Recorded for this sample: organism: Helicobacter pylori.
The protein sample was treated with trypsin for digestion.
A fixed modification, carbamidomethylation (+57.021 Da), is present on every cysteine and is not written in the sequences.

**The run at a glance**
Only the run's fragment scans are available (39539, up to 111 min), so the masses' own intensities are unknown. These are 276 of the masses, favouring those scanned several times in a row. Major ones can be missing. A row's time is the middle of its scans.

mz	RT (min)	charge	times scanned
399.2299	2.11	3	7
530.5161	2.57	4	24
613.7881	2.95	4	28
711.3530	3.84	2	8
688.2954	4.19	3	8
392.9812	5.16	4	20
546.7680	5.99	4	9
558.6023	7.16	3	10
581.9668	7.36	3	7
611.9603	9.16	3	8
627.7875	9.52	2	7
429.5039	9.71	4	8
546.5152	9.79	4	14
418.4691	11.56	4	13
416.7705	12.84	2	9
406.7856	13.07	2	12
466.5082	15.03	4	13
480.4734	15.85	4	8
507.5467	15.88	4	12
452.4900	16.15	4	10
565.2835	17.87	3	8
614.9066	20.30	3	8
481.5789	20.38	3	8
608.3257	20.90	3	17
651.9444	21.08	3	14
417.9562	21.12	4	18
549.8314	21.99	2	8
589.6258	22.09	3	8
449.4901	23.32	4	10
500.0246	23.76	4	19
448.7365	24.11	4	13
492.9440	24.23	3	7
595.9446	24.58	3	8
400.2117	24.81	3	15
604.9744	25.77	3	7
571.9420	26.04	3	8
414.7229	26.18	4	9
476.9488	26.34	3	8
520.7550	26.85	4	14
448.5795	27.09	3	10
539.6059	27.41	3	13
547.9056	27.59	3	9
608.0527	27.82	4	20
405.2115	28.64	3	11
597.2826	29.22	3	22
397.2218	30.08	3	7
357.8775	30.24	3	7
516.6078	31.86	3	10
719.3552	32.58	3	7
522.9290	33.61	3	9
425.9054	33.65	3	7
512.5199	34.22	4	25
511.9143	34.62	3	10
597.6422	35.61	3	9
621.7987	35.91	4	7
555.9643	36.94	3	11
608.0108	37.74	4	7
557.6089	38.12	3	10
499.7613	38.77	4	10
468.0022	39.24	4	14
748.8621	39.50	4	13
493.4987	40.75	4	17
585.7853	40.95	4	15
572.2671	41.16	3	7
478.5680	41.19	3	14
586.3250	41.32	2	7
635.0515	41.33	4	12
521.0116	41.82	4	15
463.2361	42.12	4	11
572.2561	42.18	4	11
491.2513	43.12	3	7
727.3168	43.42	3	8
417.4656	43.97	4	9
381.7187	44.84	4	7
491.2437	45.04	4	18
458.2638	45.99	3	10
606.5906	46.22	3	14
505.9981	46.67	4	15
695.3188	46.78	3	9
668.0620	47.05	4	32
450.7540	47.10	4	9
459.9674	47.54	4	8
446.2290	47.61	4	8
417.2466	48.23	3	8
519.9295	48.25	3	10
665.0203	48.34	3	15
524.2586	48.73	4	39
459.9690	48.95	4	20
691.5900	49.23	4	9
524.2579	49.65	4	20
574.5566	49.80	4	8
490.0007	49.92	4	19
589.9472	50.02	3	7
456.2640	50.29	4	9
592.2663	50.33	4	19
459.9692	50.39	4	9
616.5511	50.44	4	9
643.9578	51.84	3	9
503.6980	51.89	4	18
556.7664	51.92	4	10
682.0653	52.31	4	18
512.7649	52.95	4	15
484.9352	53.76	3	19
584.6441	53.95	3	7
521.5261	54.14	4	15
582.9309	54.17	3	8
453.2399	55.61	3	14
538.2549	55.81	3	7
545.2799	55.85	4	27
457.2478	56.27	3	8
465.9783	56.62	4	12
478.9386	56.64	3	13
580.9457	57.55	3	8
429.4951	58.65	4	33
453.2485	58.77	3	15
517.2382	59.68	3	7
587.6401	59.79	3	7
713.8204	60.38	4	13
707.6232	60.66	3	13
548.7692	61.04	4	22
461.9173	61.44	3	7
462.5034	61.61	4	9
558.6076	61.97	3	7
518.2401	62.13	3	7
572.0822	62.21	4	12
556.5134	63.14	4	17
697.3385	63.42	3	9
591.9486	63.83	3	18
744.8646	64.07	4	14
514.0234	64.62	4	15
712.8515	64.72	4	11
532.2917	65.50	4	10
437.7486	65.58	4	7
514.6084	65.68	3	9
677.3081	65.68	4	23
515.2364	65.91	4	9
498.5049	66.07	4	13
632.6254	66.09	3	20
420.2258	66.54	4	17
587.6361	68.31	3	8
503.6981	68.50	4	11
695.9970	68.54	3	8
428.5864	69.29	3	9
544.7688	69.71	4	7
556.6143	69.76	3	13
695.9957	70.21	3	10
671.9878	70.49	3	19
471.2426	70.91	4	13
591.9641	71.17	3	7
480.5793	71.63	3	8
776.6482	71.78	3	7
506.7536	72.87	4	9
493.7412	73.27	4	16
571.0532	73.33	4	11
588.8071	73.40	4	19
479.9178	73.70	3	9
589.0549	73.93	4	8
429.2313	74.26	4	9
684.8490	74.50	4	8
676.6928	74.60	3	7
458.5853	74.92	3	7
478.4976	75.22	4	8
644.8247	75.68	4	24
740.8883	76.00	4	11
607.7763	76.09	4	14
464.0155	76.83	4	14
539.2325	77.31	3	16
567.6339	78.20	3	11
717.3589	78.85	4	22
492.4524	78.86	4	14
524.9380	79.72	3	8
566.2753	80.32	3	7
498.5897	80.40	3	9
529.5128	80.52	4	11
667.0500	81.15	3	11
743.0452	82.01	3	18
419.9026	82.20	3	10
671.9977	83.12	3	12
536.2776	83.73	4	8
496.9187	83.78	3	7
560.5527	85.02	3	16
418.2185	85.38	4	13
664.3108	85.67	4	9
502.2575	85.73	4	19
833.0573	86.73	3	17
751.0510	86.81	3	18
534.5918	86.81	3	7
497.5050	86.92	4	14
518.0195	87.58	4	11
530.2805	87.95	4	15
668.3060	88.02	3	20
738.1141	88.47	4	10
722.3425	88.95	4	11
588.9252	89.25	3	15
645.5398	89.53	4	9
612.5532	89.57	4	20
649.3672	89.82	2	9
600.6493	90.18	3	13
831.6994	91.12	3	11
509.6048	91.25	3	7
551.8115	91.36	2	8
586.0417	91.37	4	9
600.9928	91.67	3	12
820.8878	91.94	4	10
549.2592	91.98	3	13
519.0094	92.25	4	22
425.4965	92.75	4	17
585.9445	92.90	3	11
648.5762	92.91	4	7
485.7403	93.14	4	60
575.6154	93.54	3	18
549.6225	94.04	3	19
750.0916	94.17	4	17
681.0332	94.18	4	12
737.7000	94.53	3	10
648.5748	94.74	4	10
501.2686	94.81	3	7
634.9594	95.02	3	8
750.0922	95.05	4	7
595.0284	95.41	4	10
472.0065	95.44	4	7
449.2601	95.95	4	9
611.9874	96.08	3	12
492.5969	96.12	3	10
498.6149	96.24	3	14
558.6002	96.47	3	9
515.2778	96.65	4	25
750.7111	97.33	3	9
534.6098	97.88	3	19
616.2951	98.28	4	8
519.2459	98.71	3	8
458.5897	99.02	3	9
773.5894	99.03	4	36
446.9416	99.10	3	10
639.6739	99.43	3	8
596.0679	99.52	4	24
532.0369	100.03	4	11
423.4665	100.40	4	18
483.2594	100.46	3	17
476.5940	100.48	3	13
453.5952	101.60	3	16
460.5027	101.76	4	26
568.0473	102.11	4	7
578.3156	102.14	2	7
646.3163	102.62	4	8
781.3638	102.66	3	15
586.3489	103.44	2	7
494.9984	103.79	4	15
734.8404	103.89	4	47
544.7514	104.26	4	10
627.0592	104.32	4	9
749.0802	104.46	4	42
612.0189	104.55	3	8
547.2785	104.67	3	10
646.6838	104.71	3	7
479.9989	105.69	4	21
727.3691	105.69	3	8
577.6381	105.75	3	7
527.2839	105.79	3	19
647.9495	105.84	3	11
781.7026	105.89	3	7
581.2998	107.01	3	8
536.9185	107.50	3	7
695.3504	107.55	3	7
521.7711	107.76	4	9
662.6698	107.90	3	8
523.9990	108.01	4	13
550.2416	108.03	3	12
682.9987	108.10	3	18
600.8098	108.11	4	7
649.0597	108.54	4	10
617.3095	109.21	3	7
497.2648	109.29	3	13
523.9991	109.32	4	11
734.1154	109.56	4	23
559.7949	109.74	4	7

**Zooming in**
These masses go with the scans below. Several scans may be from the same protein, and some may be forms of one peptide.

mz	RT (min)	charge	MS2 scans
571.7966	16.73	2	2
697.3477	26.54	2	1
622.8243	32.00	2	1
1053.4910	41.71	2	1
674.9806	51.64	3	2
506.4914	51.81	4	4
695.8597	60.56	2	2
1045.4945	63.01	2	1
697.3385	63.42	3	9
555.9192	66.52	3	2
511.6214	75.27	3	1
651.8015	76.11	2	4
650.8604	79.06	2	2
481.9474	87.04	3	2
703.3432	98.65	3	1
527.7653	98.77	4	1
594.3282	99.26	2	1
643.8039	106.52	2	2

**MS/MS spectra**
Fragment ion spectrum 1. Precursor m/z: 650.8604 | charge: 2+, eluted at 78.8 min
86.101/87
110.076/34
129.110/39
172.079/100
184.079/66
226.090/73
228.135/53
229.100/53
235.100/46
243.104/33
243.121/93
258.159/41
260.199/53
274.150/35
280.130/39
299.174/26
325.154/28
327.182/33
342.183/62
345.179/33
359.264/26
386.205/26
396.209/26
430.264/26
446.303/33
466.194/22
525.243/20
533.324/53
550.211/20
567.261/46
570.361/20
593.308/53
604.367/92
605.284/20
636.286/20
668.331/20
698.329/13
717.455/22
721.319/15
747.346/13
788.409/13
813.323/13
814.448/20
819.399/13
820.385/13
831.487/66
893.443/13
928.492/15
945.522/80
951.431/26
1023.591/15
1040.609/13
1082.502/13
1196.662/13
Peak annotations: 260.199 (y2 +LK), 359.264 (y3 +V), 446.303 (y4 +S), 533.324 (y5 +S), 604.367 (y6 +A), 717.455 (y7 +I), 831.487 (y8 +N), 945.522 (y9 +N), 243.104 (b3 +NGA), 814.448 (y8-NH3), 928.492 (y9-NH3), 1040.609 (y10-H2O), 226.090 (b3-NH3), 567.261 (b6-NH3), 299.174 (ALN internal), 345.179 (ASSV internal), 386.205 (NIAS internal)
Peptide: NGALNNIASSVLK
Match confidence: 99%
Runners-up: none
From: 2,3-bisphosphoglycerate-independent phosphoglycerate mutase (gpmI, A0A7K1P078)

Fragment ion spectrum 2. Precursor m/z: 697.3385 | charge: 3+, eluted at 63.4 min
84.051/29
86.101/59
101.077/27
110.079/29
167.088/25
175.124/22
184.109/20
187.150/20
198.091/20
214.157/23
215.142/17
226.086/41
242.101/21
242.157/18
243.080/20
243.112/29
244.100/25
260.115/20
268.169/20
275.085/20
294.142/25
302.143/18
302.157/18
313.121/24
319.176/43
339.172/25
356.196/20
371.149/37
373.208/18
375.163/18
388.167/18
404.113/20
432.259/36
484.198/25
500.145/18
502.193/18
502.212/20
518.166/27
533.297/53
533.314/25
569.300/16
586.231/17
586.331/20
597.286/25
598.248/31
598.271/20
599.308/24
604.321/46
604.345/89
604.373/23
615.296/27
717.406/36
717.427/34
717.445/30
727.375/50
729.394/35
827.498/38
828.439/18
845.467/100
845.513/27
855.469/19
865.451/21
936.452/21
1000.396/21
Peak annotations: 175.124 (y1 +R), 319.176 (y3 +SG), 432.259 (y4 +I), 533.297 (y5 +T), 604.345 (y6 +A), 717.427 (y7 +I), 388.167 (b3 +QMQ), 502.212 (b4 +N), 615.296 (b5 +I), 302.143 (y3-NH3), 586.331 (y6-H2O), 242.101 (b2-H2O), 243.080 (b2-NH3), 371.149 (b3-NH3), 484.198 (b4-H2O), 597.286 (b5-H2O), 598.271 (b5-NH3), 1000.396 (b8-H2O), 215.142 (TI internal), 243.112 (QN internal), 275.085 (CN internal), 356.196 (QNI internal), 373.208 (ATIS internal), 518.166 (CNEN internal)
Peptide: QMQNICNENIQIATISGR
Match confidence: 99%
Runners-up: none
From: 2,3-bisphosphoglycerate-independent phosphoglycerate mutase (gpmI, A0A7K1P078)

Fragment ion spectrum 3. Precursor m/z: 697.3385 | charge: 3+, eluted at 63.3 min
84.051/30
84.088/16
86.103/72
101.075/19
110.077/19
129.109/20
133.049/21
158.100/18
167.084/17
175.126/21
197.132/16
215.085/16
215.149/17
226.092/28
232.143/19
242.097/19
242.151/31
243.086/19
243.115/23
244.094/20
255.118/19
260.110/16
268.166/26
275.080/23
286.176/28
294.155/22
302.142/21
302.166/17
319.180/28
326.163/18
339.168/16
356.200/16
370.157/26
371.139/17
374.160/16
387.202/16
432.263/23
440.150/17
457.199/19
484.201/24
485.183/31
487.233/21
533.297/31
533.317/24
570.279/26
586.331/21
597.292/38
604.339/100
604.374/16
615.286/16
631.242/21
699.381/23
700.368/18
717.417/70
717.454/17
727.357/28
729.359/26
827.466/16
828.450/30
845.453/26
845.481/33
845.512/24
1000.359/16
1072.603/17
Same precursor as scan 2 and at about the same time. The peaks in common include that scan's b5, y3, y4, y5, y6 and y7.
Peak annotations: 232.143 (y2 +GR), 319.180 (y3 +S), 432.263 (y4 +I), 533.297 (y5 +T), 604.339 (y6 +A), 717.417 (y7 +I), 845.481 (y8 +Q), 1072.603 (y10 +NI), 260.110 (b2 +QM), 615.286 (b5 +QNI), 302.142 (y3-NH3), 586.331 (y6-H2O), 294.155 (y6-NH3(2+)), 827.466 (y8-H2O), 828.450 (y8-NH3), 729.359 (y13-H2O(2+)), 242.097 (b2-H2O), 243.086 (b2-NH3), 370.157 (b3-H2O), 371.139 (b3-NH3), 484.201 (b4-H2O), 485.183 (b4-NH3), 597.292 (b5-H2O), 1000.359 (b8-H2O), 242.151 (IQ internal), 244.094 (NE internal), 268.166 (IAT-H2O internal), 275.080 (CN internal), 286.176 (IAT internal), 302.166 (TIS internal), 487.233 (MQNI internal)
Peptide: QMQNICNENIQIATISGR
Match confidence: 99%
Runners-up: none
From: 2,3-bisphosphoglycerate-independent phosphoglycerate mutase (gpmI, A0A7K1P078)

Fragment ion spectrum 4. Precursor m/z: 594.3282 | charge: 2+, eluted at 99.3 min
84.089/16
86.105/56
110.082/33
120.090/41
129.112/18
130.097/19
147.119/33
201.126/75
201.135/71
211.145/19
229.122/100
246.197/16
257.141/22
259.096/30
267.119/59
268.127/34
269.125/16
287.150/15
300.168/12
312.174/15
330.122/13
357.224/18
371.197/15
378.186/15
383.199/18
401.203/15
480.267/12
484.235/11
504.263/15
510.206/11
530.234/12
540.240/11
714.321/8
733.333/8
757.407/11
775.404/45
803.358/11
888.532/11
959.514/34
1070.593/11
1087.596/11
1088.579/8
Peak annotations: 504.263 (y4), 775.404 (y7 +ASL), 888.532 (y8 +L), 959.514 (y9 +A), 480.267 (y9(2+)), 229.122 (b2 +DL), 357.224 (y3-H2O), 300.168 (y5-H2O(2+)), 757.407 (y7-H2O), 201.126 (a2), 401.203 (ASLE internal)
Peptide: DLALASLEEVK
Match confidence: 90%
Runners-up: none
From: Endonuclease III (nth, A0A4Y4WSE6)

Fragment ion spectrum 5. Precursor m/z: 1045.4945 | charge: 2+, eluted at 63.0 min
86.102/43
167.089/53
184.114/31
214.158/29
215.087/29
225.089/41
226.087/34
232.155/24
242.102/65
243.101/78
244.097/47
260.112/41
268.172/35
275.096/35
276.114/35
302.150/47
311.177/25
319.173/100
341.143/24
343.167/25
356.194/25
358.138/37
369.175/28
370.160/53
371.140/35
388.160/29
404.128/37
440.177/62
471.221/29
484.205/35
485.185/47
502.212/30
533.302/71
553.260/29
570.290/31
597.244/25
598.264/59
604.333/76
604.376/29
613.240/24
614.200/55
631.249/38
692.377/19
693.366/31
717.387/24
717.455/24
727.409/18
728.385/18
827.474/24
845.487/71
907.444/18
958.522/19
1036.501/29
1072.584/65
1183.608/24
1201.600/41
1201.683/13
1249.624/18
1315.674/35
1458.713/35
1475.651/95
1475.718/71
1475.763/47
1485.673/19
Same neutral mass as scan 2, at another charge and at about the same time. Recurring here: scan 2's b3, b4, y3, y5 and y6.
Peak annotations: 319.173 (y3 +SGR), 533.302 (y5 +TI), 604.333 (y6 +A), 845.487 (y8 +QI), 1072.584 (y10 +NI), 1201.683 (y11 +E), 1315.674 (y12 +N), 1475.718 (y13 +C), 260.112 (b2 +QM), 388.160 (b3 +Q), 502.212 (b4 +N), 302.150 (y3-NH3), 827.474 (y8-H2O), 1183.608 (y11-H2O), 1458.713 (y13-NH3), 907.444 (y16-NH3(2+)), 242.102 (b2-H2O), 370.160 (b3-H2O), 371.140 (b3-NH3), 484.205 (b4-H2O), 485.185 (b4-NH3), 598.264 (b5-NH3), 1036.501 (precursor-H2O(2+)), 356.194 (QNI internal), 358.138 (NEN internal), 404.128 (CNE internal), 471.221 (NENI internal)
Peptide: QMQNICNENIQIATISGR
Match confidence: 99%
Runners-up: none
From: 2,3-bisphosphoglycerate-independent phosphoglycerate mutase (gpmI, A0A7K1P078)

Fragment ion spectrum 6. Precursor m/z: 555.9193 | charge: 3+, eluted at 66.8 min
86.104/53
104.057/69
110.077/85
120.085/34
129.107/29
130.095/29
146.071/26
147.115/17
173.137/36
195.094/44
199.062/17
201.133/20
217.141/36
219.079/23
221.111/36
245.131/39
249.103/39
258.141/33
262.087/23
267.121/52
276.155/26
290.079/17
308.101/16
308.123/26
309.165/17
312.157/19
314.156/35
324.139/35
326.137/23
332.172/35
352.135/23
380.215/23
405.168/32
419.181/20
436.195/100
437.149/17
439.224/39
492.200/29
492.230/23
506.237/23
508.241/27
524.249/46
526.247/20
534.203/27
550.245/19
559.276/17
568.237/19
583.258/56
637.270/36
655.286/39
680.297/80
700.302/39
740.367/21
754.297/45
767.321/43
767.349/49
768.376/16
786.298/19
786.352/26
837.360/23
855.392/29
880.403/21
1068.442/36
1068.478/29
Peak annotations: 147.115 (y1 +K), 276.155 (y2 +E), 436.195 (y3 +C), 583.258 (y4 +F), 680.297 (y5 +P), 767.349 (y6 +S), 880.403 (y7 +I), 506.237 (y8(2+) +M), 1068.478 (y9 +G), 219.079 (b2 +MS), 332.172 (b3 +L), 655.286 (b6 +EHG), 786.352 (b7 +M), 258.141 (y2-H2O), 526.247 (y9-NH3(2+)), 314.156 (b3-H2O), 637.270 (b6-H2O), 104.057 (a1), 550.245 (precursor-NH3(3+)), 437.149 (FCE internal), 492.200 (SPFC internal), 534.203 (PFCE internal)
Peptide: MSLEHGMISPFCEK
Match confidence: 99%
Runners-up: none
From: a variant or close relative of dCTP deaminase (dcd, Q9ZKD0)

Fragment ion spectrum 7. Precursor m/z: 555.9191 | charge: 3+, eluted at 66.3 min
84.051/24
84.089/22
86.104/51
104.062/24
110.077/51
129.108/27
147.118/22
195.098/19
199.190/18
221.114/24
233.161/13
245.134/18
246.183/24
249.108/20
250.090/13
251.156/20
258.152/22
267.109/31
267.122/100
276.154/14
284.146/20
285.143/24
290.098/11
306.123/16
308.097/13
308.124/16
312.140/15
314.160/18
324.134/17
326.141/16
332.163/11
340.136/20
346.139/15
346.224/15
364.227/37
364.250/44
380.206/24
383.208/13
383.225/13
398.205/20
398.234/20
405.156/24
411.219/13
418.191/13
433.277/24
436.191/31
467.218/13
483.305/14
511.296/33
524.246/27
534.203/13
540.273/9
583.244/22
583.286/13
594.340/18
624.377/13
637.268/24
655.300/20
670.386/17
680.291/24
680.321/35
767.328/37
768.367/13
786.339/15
Same precursor as scan 6. The peaks in common include that scan's b3, b6, b7, y1, y2, y3 and y4.
Peak annotations: 147.118 (y1 +K), 276.154 (y2 +E), 436.191 (y3 +C), 583.244 (y4 +F), 680.321 (y5 +P), 767.328 (y6 +S), 332.163 (b3 +MSL), 655.300 (b6 +EHG), 786.339 (b7 +M), 258.152 (y2-H2O), 418.191 (y3-H2O), 314.160 (b3-H2O), 637.268 (b6-H2O)
Peptide: MSLEHGMISPFCEK
Match confidence: 99%
Runners-up: none
From: a variant or close relative of dCTP deaminase (dcd, Q9ZKD0)

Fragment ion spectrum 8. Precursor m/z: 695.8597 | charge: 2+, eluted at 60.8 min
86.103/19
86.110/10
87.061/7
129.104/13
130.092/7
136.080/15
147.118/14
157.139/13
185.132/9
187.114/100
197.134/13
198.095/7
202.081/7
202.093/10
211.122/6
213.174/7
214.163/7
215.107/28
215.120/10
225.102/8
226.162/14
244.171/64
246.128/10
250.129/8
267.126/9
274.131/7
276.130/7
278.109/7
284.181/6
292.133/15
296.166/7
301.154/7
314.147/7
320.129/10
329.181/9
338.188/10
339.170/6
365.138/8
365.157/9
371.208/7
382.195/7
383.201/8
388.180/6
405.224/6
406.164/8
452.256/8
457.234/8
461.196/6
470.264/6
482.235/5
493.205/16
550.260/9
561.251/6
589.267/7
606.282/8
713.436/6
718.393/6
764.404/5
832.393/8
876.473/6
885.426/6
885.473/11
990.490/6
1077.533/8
Peak annotations: 147.118 (y1 +K), 244.171 (y2 +P), 713.436 (y6), 876.473 (y7 +Y), 990.490 (y8 +N), 1077.533 (y9 +S), 215.107 (b2 +DV), 129.104 (y1-H2O), 130.092 (y1-NH3), 226.162 (y2-H2O), 296.166 (b3-H2O), 383.201 (b4-H2O), 187.114 (a2), 301.154 (VSN internal), 365.157 (SNY internal), 405.224 (YQI internal), 470.264 (QILD internal), 136.080 (immonium Y)
Peptide: DVVSNYQILDPK
Match confidence: 99%
Runners-up: none
From: Sodium-dependent transporter (EGW01_00865, A0A3N5DC68)

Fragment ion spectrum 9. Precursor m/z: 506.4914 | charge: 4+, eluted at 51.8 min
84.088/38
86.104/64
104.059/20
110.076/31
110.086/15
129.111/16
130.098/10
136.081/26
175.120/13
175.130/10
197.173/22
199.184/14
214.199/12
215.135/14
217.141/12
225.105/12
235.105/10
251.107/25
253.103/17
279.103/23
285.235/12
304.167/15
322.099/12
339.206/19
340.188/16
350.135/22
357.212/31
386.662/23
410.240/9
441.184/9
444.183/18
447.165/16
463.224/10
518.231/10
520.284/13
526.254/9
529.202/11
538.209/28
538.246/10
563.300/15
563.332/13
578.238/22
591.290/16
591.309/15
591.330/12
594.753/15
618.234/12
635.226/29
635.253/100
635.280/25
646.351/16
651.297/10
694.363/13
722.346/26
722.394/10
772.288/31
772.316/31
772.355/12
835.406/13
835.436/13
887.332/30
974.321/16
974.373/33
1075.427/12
Peak annotations: 175.120 (y1 +R), 304.167 (y2 +E), 578.238 (y4 +NC), 635.253 (y5 +G), 772.316 (y6 +H), 386.662 (y6(2+)), 887.332 (y7 +D), 444.183 (y7(2+)), 974.373 (y8 +S), 1075.427 (y9 +T), 538.209 (y9(2+)), 594.753 (y10(2+) +L), 651.297 (y11(2+) +L), 357.212 (b3 +KLD), 520.284 (b4 +Y), 591.309 (b5 +A), 722.346 (b6 +M), 835.436 (b7 +L), 447.165 (y3-NH3), 618.234 (y5-NH3), 529.202 (y9-H2O(2+)), 339.206 (b3-H2O), 340.188 (b3-NH3), 214.199 (a2), 694.363 (a6), 215.135 (LT internal), 235.105 (YA internal), 350.135 (DYA internal), 463.224 (LDYA internal), 129.111 (immonium R)
Peptide: KLDYAMLLTSDHGNCER
Match confidence: 99%
Runners-up: none
From: 2,3-bisphosphoglycerate-independent phosphoglycerate mutase (gpmI, A0A7K1P078)

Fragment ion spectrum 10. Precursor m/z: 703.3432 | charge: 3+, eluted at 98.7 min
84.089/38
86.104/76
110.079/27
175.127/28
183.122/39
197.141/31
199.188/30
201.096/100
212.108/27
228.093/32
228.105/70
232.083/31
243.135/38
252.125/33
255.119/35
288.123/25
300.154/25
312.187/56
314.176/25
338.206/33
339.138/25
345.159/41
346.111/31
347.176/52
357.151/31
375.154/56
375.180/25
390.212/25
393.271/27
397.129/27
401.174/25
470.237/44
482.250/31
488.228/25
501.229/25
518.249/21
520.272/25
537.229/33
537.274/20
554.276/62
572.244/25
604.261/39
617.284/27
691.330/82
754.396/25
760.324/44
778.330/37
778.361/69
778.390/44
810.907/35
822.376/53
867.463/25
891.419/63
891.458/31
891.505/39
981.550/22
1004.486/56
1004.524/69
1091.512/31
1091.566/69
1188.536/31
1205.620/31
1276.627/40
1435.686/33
Peak annotations: 312.187 (y2 +HR), 554.276 (y4 +NQ), 691.330 (y5 +H), 778.361 (y6 +S), 891.458 (y7 +I), 1004.524 (y8 +L), 1091.566 (y9 +S), 1205.620 (y10 +N), 1276.627 (y11 +A), 810.907 (y14(2+) +LAC), 867.463 (y15(2+) +I), 375.154 (b4), 488.228 (b5 +I), 212.108 (y3-NH3(2+)), 537.274 (y4-NH3), 228.093 (b3-H2O), 357.151 (b4-H2O), 470.237 (b5-H2O), 288.123 (SAE internal), 314.176 (AEI internal), 339.138 (SHN internal), 345.159 (LAC internal), 346.111 (CAN internal)
Peptide: SSAEILACANSLISHNQHR
Match confidence: 99%
Runners-up: none
From: DNA 3'-5' helicase (uvrD, A0A7K1NZJ7)

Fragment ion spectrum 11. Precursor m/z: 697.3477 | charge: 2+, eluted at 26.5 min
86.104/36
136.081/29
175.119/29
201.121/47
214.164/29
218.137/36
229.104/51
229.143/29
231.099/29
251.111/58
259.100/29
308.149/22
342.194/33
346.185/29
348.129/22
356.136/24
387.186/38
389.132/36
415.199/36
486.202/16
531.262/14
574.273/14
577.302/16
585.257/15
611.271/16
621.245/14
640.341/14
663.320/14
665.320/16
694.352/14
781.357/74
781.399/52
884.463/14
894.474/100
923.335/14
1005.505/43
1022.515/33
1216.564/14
Peak annotations: 175.119 (y1 +R), 694.352 (y5), 781.399 (y6 +S), 894.474 (y7 +L), 1022.515 (y8 +Q), 259.100 (b2 +EE), 415.199 (y3-NH3), 1005.505 (y8-NH3), 231.099 (a2)
Peptide: EELQLSYVQER
Match confidence: 99%
Runners-up: none
From: a variant or close relative of DNA 3'-5' helicase (uvrD, A0A7K1NZJ7)

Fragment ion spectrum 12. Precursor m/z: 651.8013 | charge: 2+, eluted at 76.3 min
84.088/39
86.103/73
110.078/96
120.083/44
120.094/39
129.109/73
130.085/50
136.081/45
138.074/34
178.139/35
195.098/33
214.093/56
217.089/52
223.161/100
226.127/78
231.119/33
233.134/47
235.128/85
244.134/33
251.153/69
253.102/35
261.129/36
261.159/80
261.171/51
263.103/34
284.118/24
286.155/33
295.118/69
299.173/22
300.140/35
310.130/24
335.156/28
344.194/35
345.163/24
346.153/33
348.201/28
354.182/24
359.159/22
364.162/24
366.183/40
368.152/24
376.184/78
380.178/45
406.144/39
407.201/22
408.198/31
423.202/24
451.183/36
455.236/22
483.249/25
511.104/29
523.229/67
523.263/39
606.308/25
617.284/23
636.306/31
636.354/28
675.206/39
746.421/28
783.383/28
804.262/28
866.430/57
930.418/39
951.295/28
Peak annotations: 261.159 (y2 +NK), 376.184 (y3 +D), 523.263 (y4 +F), 636.354 (y5 +L), 783.383 (y6 +M(+15.99)), 930.418 (y7 +F), 244.134 (b3 +VGS), 130.085 (y1-NH3), 359.159 (y3-NH3), 226.127 (b3-H2O), 129.109 (a2), 120.083 (immonium F)
Peptide: VGSEFM(+15.99)LFDNK
Match confidence: 99%
Runners-up: none
From: dCTP deaminase (dcd, Q9ZKD0)

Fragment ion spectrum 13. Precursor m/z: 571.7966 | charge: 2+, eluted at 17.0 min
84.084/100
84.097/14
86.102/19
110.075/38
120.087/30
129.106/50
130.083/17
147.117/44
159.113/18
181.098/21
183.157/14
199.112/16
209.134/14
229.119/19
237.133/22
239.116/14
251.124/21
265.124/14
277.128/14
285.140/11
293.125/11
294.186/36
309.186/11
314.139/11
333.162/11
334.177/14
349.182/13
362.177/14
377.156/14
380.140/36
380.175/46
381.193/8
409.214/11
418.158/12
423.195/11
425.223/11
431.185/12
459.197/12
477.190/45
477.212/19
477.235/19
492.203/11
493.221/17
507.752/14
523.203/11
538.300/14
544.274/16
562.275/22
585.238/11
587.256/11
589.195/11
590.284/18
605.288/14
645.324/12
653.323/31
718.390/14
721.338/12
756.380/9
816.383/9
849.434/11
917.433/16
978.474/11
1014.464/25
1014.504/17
Peak annotations: 147.117 (y1 +K), 294.186 (y2 +F), 425.223 (y3 +M), 538.300 (y4 +L), 653.323 (y5 +D), 816.383 (y6 +Y), 917.433 (y7 +T), 1014.504 (y8 +P), 507.752 (y8(2+)), 605.288 (b5), 718.390 (b6 +L), 849.434 (b7 +M), 130.083 (y1-NH3), 209.134 (b2-NH3), 309.186 (b3-H2O), 978.474 (b8-H2O), 362.177 (PTY internal), 380.140 (TYD internal), 590.284 (PTYDL internal), 84.084 (immonium K-NH3)
Peptide: KPTYDLMFK
Match confidence: 99%
Runners-up: none
From: 2,3-bisphosphoglycerate-independent phosphoglycerate mutase (gpmI, A0A7K1P078)

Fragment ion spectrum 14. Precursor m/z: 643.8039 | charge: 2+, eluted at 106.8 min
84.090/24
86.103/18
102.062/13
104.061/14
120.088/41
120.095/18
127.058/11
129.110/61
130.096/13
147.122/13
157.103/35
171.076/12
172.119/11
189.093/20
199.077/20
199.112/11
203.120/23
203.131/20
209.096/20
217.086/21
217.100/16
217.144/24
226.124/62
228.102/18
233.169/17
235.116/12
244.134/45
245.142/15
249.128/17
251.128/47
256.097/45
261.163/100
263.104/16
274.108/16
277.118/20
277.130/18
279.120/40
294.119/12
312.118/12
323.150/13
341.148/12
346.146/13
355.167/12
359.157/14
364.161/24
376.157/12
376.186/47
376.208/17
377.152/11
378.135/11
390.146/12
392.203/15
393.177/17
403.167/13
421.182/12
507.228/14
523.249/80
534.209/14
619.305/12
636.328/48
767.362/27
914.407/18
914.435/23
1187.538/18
Relative to scan 12, this peptide measures about 15.99 Da lighter. Shared peaks include that scan's b3, y2 and y3. Shifted by that mass: scan 12's y7 to 914.435.
Peak annotations: 261.163 (y2 +NK), 376.186 (y3 +D), 523.249 (y4 +F), 636.328 (y5 +L), 767.362 (y6 +M), 914.435 (y7 +F), 1187.538 (y10 +GSE), 157.103 (b2 +VG), 244.134 (b3 +S), 359.157 (y3-NH3), 619.305 (y5-NH3), 226.124 (b3-H2O), 355.167 (b4-H2O), 392.203 (FML internal), 507.228 (MLFD internal), 245.142 (b3+i)
Peptide: VGSEFMLFDNK
Match confidence: 99%
Runners-up: none
From: dCTP deaminase (dcd, Q9ZKD0)

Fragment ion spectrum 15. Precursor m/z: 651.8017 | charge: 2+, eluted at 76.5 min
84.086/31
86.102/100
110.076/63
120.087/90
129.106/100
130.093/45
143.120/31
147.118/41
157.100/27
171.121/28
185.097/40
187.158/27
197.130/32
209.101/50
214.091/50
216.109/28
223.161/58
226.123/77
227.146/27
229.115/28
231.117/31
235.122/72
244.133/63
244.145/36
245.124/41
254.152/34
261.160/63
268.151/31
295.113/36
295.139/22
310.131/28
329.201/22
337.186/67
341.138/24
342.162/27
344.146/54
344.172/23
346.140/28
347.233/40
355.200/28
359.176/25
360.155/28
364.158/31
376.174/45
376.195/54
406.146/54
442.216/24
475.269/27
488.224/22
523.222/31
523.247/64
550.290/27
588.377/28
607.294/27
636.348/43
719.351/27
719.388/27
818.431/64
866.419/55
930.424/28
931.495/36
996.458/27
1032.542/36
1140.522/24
Same precursor as scan 12 and at about the same time. Recurring here: that scan's b3, y2, y3, y5 and y7.
Peak annotations: 147.118 (y1 +K), 261.160 (y2 +N), 376.174 (y3 +D), 523.247 (y4 +F), 636.348 (y5 +L), 930.424 (y7 +FM(+15.99)), 157.100 (b2 +VG), 244.133 (b3 +S), 130.093 (y1-NH3), 359.176 (y3-NH3), 719.388 (y6-CH4SO), 226.123 (b3-H2O), 129.106 (a2), 346.140 (SEF-H2O internal), 364.158 (SEF internal), 376.195 (LFD internal)
Peptide: VGSEFM(+15.99)LFDNK
Match confidence: 99%
Runners-up: none
From: dCTP deaminase (dcd, Q9ZKD0)

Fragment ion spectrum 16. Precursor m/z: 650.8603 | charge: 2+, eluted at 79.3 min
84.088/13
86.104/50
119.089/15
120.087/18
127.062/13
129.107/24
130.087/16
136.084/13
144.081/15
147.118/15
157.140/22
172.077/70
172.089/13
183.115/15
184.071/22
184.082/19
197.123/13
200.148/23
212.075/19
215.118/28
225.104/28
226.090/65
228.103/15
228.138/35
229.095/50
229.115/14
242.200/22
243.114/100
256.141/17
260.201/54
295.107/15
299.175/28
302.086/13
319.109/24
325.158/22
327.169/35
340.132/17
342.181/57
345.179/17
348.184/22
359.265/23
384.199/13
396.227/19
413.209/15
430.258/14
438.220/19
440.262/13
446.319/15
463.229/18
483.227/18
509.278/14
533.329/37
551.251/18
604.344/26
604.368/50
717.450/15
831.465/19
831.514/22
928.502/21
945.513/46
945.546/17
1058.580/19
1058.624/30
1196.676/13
The same precursor as scan 1. Shared peaks include that scan's y2, y3, y5, y6 and y7.
Peak annotations: 147.118 (y1 +K), 260.201 (y2 +L), 359.265 (y3 +V), 446.319 (y4 +S), 533.329 (y5 +S), 604.368 (y6 +A), 717.450 (y7 +I), 831.514 (y8 +N), 945.546 (y9 +N), 1058.624 (y10 +L), 172.077 (b2 +NG), 243.114 (b3 +A), 129.107 (y1-H2O), 130.087 (y1-NH3), 928.502 (y9-NH3), 225.104 (b3-H2O), 226.090 (b3-NH3), 144.081 (a2), 215.118 (a3), 299.175 (ALN internal), 342.181 (LNN internal), 345.179 (ASSV internal)
Peptide: NGALNNIASSVLK
Match confidence: 99%
Runners-up: none
From: 2,3-bisphosphoglycerate-independent phosphoglycerate mutase (gpmI, A0A7K1P078)

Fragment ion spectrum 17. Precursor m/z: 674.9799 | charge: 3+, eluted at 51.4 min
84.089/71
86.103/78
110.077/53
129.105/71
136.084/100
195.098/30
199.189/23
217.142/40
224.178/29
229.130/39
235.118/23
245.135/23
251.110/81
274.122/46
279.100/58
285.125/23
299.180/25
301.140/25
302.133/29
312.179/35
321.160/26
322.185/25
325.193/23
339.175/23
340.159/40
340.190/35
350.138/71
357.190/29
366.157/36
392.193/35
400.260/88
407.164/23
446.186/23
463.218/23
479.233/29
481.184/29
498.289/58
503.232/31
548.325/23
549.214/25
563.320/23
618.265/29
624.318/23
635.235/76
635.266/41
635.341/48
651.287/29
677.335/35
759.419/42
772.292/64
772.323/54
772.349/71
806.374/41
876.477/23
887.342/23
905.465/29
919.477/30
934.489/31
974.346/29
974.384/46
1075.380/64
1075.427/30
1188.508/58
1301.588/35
Same neutral mass as scan 9, in a different charge state and at about the same time. Recurring here: scan 9's y5, y6, y7, y8, y9 and y11(2+).
Peak annotations: 635.266 (y5), 772.323 (y6 +H), 887.342 (y7 +D), 974.384 (y8 +S), 1075.427 (y9 +T), 1188.508 (y10 +L), 1301.588 (y11 +L), 651.287 (y11(2+)), 446.186 (y3-H2O), 224.178 (b2-H2O), 340.190 (b3-NH3), 503.232 (b4-NH3)
Peptide: KLDYAMLLTSDHGNCER
Match confidence: 90%
Runners-up: none
From: 2,3-bisphosphoglycerate-independent phosphoglycerate mutase (gpmI, A0A7K1P078)

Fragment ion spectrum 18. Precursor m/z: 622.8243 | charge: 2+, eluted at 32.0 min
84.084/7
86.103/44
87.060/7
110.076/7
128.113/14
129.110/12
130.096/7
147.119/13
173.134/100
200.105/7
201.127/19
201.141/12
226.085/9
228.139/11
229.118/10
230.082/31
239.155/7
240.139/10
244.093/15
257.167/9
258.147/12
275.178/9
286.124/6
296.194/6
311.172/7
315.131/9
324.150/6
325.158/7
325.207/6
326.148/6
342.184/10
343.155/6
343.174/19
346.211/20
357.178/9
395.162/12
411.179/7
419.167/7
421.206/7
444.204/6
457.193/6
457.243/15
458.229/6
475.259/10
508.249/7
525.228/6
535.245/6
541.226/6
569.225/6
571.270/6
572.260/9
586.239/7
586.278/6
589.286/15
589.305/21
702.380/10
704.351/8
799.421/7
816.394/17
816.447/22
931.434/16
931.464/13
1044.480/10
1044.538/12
Peak annotations: 147.119 (y1 +K), 275.178 (y2 +Q), 346.211 (y3 +A), 475.259 (y4 +E), 589.286 (y5 +N), 702.380 (y6 +L), 816.447 (y7 +N), 931.434 (y8 +D), 1044.538 (y9 +L), 201.127 (b2 +SI), 257.167 (y2-H2O), 258.147 (y2-NH3), 457.243 (y4-H2O), 458.229 (y4-NH3), 571.270 (y5-H2O), 572.260 (y5-NH3), 343.174 (y6-NH3(2+)), 799.421 (y7-NH3), 296.194 (b3-H2O), 173.134 (a2), 200.105 (AQ internal), 226.085 (NE-H2O internal), 228.139 (NL internal), 229.118 (LD internal), 230.082 (DN internal), 244.093 (NE internal), 315.131 (NEA internal), 342.184 (NLN internal), 357.178 (LNE internal), 84.084 (immonium K-NH3)
Peptide: SILDNLNEAQK
Match confidence: 99%
Runners-up: none
From: DNA 3'-5' helicase (uvrD, A0A7K1NZJ7)

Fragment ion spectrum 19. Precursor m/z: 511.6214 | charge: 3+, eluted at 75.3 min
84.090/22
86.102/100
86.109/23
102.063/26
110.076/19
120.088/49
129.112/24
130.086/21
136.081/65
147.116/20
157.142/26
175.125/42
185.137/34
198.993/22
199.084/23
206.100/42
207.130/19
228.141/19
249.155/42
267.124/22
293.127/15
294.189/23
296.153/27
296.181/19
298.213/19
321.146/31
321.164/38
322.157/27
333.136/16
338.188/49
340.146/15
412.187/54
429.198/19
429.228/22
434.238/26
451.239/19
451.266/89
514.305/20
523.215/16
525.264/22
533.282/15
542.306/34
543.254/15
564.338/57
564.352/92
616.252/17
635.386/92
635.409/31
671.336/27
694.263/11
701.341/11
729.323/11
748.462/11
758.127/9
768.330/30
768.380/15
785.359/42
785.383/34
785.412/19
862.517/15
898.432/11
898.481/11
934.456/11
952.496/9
Peak annotations: 175.125 (y1 +R), 338.188 (y2 +Y), 451.266 (y3 +L), 564.352 (y4 +I), 635.386 (y5 +A), 748.462 (y6 +I), 862.517 (y7 +N), 429.198 (b4), 542.306 (b5 +L), 671.336 (b6 +E), 785.383 (b7 +N), 898.481 (b8 +I), 321.164 (y2-NH3), 434.238 (y3-NH3), 412.187 (b4-NH3), 206.100 (b4-H2O(2+)), 525.264 (b5-NH3), 768.330 (b7-NH3), 952.496 (b9-NH3), 533.282 (b10-NH3(2+)), 514.305 (a5), 298.213 (IAI internal), 129.112 (immonium R)
Peptide: KGENLENIAILYR
Match confidence: 99%
Runners-up: none
From: DNA 3'-5' helicase (uvrD, A0A7K1NZJ7)

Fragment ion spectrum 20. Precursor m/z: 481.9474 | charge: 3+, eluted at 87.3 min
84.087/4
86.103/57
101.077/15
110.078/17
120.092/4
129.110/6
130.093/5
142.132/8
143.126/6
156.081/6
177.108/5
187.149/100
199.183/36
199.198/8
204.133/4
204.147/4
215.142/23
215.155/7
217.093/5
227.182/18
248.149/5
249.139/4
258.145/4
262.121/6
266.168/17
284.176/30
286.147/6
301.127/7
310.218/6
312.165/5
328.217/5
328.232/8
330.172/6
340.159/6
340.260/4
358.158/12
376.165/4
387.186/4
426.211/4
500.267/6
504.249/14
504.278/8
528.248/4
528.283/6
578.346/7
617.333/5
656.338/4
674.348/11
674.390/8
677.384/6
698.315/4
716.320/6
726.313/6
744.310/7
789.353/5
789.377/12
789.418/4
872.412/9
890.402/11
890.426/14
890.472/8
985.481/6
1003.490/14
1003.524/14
Peak annotations: 284.176 (y2 +HK), 504.249 (y4 +GY), 617.333 (y5 +I), 674.348 (y6 +G), 789.377 (y7 +D), 890.426 (y8 +T), 1003.524 (y9 +I), 215.142 (b2 +TL), 328.217 (b3 +L), 872.412 (y8-H2O), 985.481 (y9-H2O), 310.218 (b3-H2O), 340.260 (LLI internal), 387.186 (ITDG internal)
Peptide: TLLIITDGIGYHK
Match confidence: 99%
Runners-up: none
From: 2,3-bisphosphoglycerate-independent phosphoglycerate mutase (gpmI, A0A7K1P078)

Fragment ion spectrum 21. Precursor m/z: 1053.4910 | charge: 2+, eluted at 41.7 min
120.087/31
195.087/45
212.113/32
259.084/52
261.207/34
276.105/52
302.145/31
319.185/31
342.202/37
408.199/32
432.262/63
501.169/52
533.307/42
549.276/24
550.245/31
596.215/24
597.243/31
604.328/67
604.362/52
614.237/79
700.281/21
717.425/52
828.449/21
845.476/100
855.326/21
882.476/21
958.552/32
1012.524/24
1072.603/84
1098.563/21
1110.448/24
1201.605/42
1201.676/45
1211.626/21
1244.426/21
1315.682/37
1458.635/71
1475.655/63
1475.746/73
Compared with scan 2, the neutral mass is about 15.97 Da heavier. Shared peaks include that scan's y3, y4, y5 and y7.
Peak annotations: 319.185 (y3 +SGR), 432.262 (y4 +I), 533.307 (y5 +T), 604.328 (y6 +A), 717.425 (y7 +I), 845.476 (y8 +Q), 958.552 (y9 +I), 1072.603 (y10 +N), 1201.676 (y11 +E), 1315.682 (y12 +N), 1475.746 (y13 +C), 276.105 (b2 +QM(+15.99)), 302.145 (y3-NH3), 828.449 (y8-NH3), 259.084 (b2-NH3), 501.169 (b4-NH3), 614.237 (b5-NH3)
Peptide: QM(+15.99)QNICNENIQIATISGR
Match confidence: 99%
Runners-up: none
From: 2,3-bisphosphoglycerate-independent phosphoglycerate mutase (gpmI, A0A7K1P078)

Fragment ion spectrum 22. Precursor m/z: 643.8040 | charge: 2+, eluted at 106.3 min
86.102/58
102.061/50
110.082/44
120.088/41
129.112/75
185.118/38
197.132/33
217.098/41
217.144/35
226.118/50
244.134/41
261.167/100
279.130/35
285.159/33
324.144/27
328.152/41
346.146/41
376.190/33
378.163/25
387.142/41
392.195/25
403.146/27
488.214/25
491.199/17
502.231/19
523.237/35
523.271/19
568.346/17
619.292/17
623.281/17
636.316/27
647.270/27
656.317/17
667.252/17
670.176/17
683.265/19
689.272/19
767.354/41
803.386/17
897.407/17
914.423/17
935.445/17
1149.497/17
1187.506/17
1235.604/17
The same precursor as scan 14. Recurring here: that scan's y4, y5, y6 and y7.
Peak annotations: 523.237 (y4), 636.316 (y5 +L), 767.354 (y6 +M), 914.423 (y7 +F), 1187.506 (y10 +GSE), 619.292 (y5-NH3), 897.407 (y7-NH3), 392.195 (FML internal)
Peptide: VGSEFMLFDNK
Match confidence: 99%
Runners-up: none
From: dCTP deaminase (dcd, Q9ZKD0)

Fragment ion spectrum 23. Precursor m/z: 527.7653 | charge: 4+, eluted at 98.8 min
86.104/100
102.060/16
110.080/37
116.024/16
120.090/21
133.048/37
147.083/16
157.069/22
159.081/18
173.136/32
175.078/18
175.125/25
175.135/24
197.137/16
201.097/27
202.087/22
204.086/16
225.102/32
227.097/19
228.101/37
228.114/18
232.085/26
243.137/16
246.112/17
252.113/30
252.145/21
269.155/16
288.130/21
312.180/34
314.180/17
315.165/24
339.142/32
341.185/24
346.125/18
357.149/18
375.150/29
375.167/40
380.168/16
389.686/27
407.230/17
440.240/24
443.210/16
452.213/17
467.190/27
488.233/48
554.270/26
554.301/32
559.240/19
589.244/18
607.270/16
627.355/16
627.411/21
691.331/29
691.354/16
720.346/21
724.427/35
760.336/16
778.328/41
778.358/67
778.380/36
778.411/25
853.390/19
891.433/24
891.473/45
Same neutral mass as scan 10, in a different charge state and at about the same time. The peaks in common include scan 10's b4, b5, y2, y4, y5 and y7.
Peak annotations: 175.125 (y1 +R), 312.180 (y2 +H), 440.240 (y3 +Q), 554.270 (y4 +N), 691.331 (y5 +H), 778.380 (y6 +S), 389.686 (y6(2+)), 891.473 (y7 +I), 175.078 (b2 +SS), 246.112 (b3 +A), 375.150 (b4 +E), 488.233 (b5 +I), 760.336 (y6-H2O), 228.101 (b3-H2O), 357.149 (b4-H2O), 147.083 (a2), 315.165 (NSL internal), 339.142 (SHN internal), 346.125 (CAN internal), 380.168 (HNQ internal)
Peptide: SSAEILACANSLISHNQHR
Match confidence: 99%
Runners-up: none
From: DNA 3'-5' helicase (uvrD, A0A7K1NZJ7)

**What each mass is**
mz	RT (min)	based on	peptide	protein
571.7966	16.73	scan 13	KPTYDLMFK	gpmI
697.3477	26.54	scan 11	EELQLSYVQER	a variant or close relative of uvrD
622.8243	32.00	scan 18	SILDNLNEAQK	uvrD
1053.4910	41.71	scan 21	QM(+15.99)QNICNENIQIATISGR	gpmI
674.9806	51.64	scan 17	KLDYAMLLTSDHGNCER	gpmI
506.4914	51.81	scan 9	KLDYAMLLTSDHGNCER	gpmI
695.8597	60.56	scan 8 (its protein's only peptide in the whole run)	DVVSNYQILDPK	Sodium-dependent transporter (A0A3N5DC68) (rests on one peptide)
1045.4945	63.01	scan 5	QMQNICNENIQIATISGR	gpmI
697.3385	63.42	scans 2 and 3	QMQNICNENIQIATISGR	gpmI
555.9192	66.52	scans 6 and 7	MSLEHGMISPFCEK	a variant or close relative of dcd
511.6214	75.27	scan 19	KGENLENIAILYR	uvrD
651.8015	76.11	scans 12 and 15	VGSEFM(+15.99)LFDNK	dcd
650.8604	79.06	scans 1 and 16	NGALNNIASSVLK	gpmI
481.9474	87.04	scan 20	TLLIITDGIGYHK	gpmI
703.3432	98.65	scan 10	SSAEILACANSLISHNQHR	uvrD
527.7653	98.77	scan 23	SSAEILACANSLISHNQHR	uvrD
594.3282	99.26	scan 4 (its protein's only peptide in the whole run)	DLALASLEEVK	nth (rests on one peptide)
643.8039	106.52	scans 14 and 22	VGSEFMLFDNK	dcd

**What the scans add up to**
- Scans 1, 2, 3, 5, 9, 13, 16, 17, 20 and 21: 5 peptides of 2,3-bisphosphoglycerate-independent phosphoglycerate mutase (gpmI, A0A7K1P078). These scans cover residues 5-17, 29-37, 160-177, 417-433 and 464-476 of its 491 residues.
- Scans 6, 7, 12, 14, 15 and 22: 2 peptides of dCTP deaminase (dcd, Q9ZKD0) or of its close relatives.
- Scans 10, 11, 18, 19 and 23: 4 peptides of DNA 3'-5' helicase (uvrD, A0A7K1NZJ7) or of its close relatives.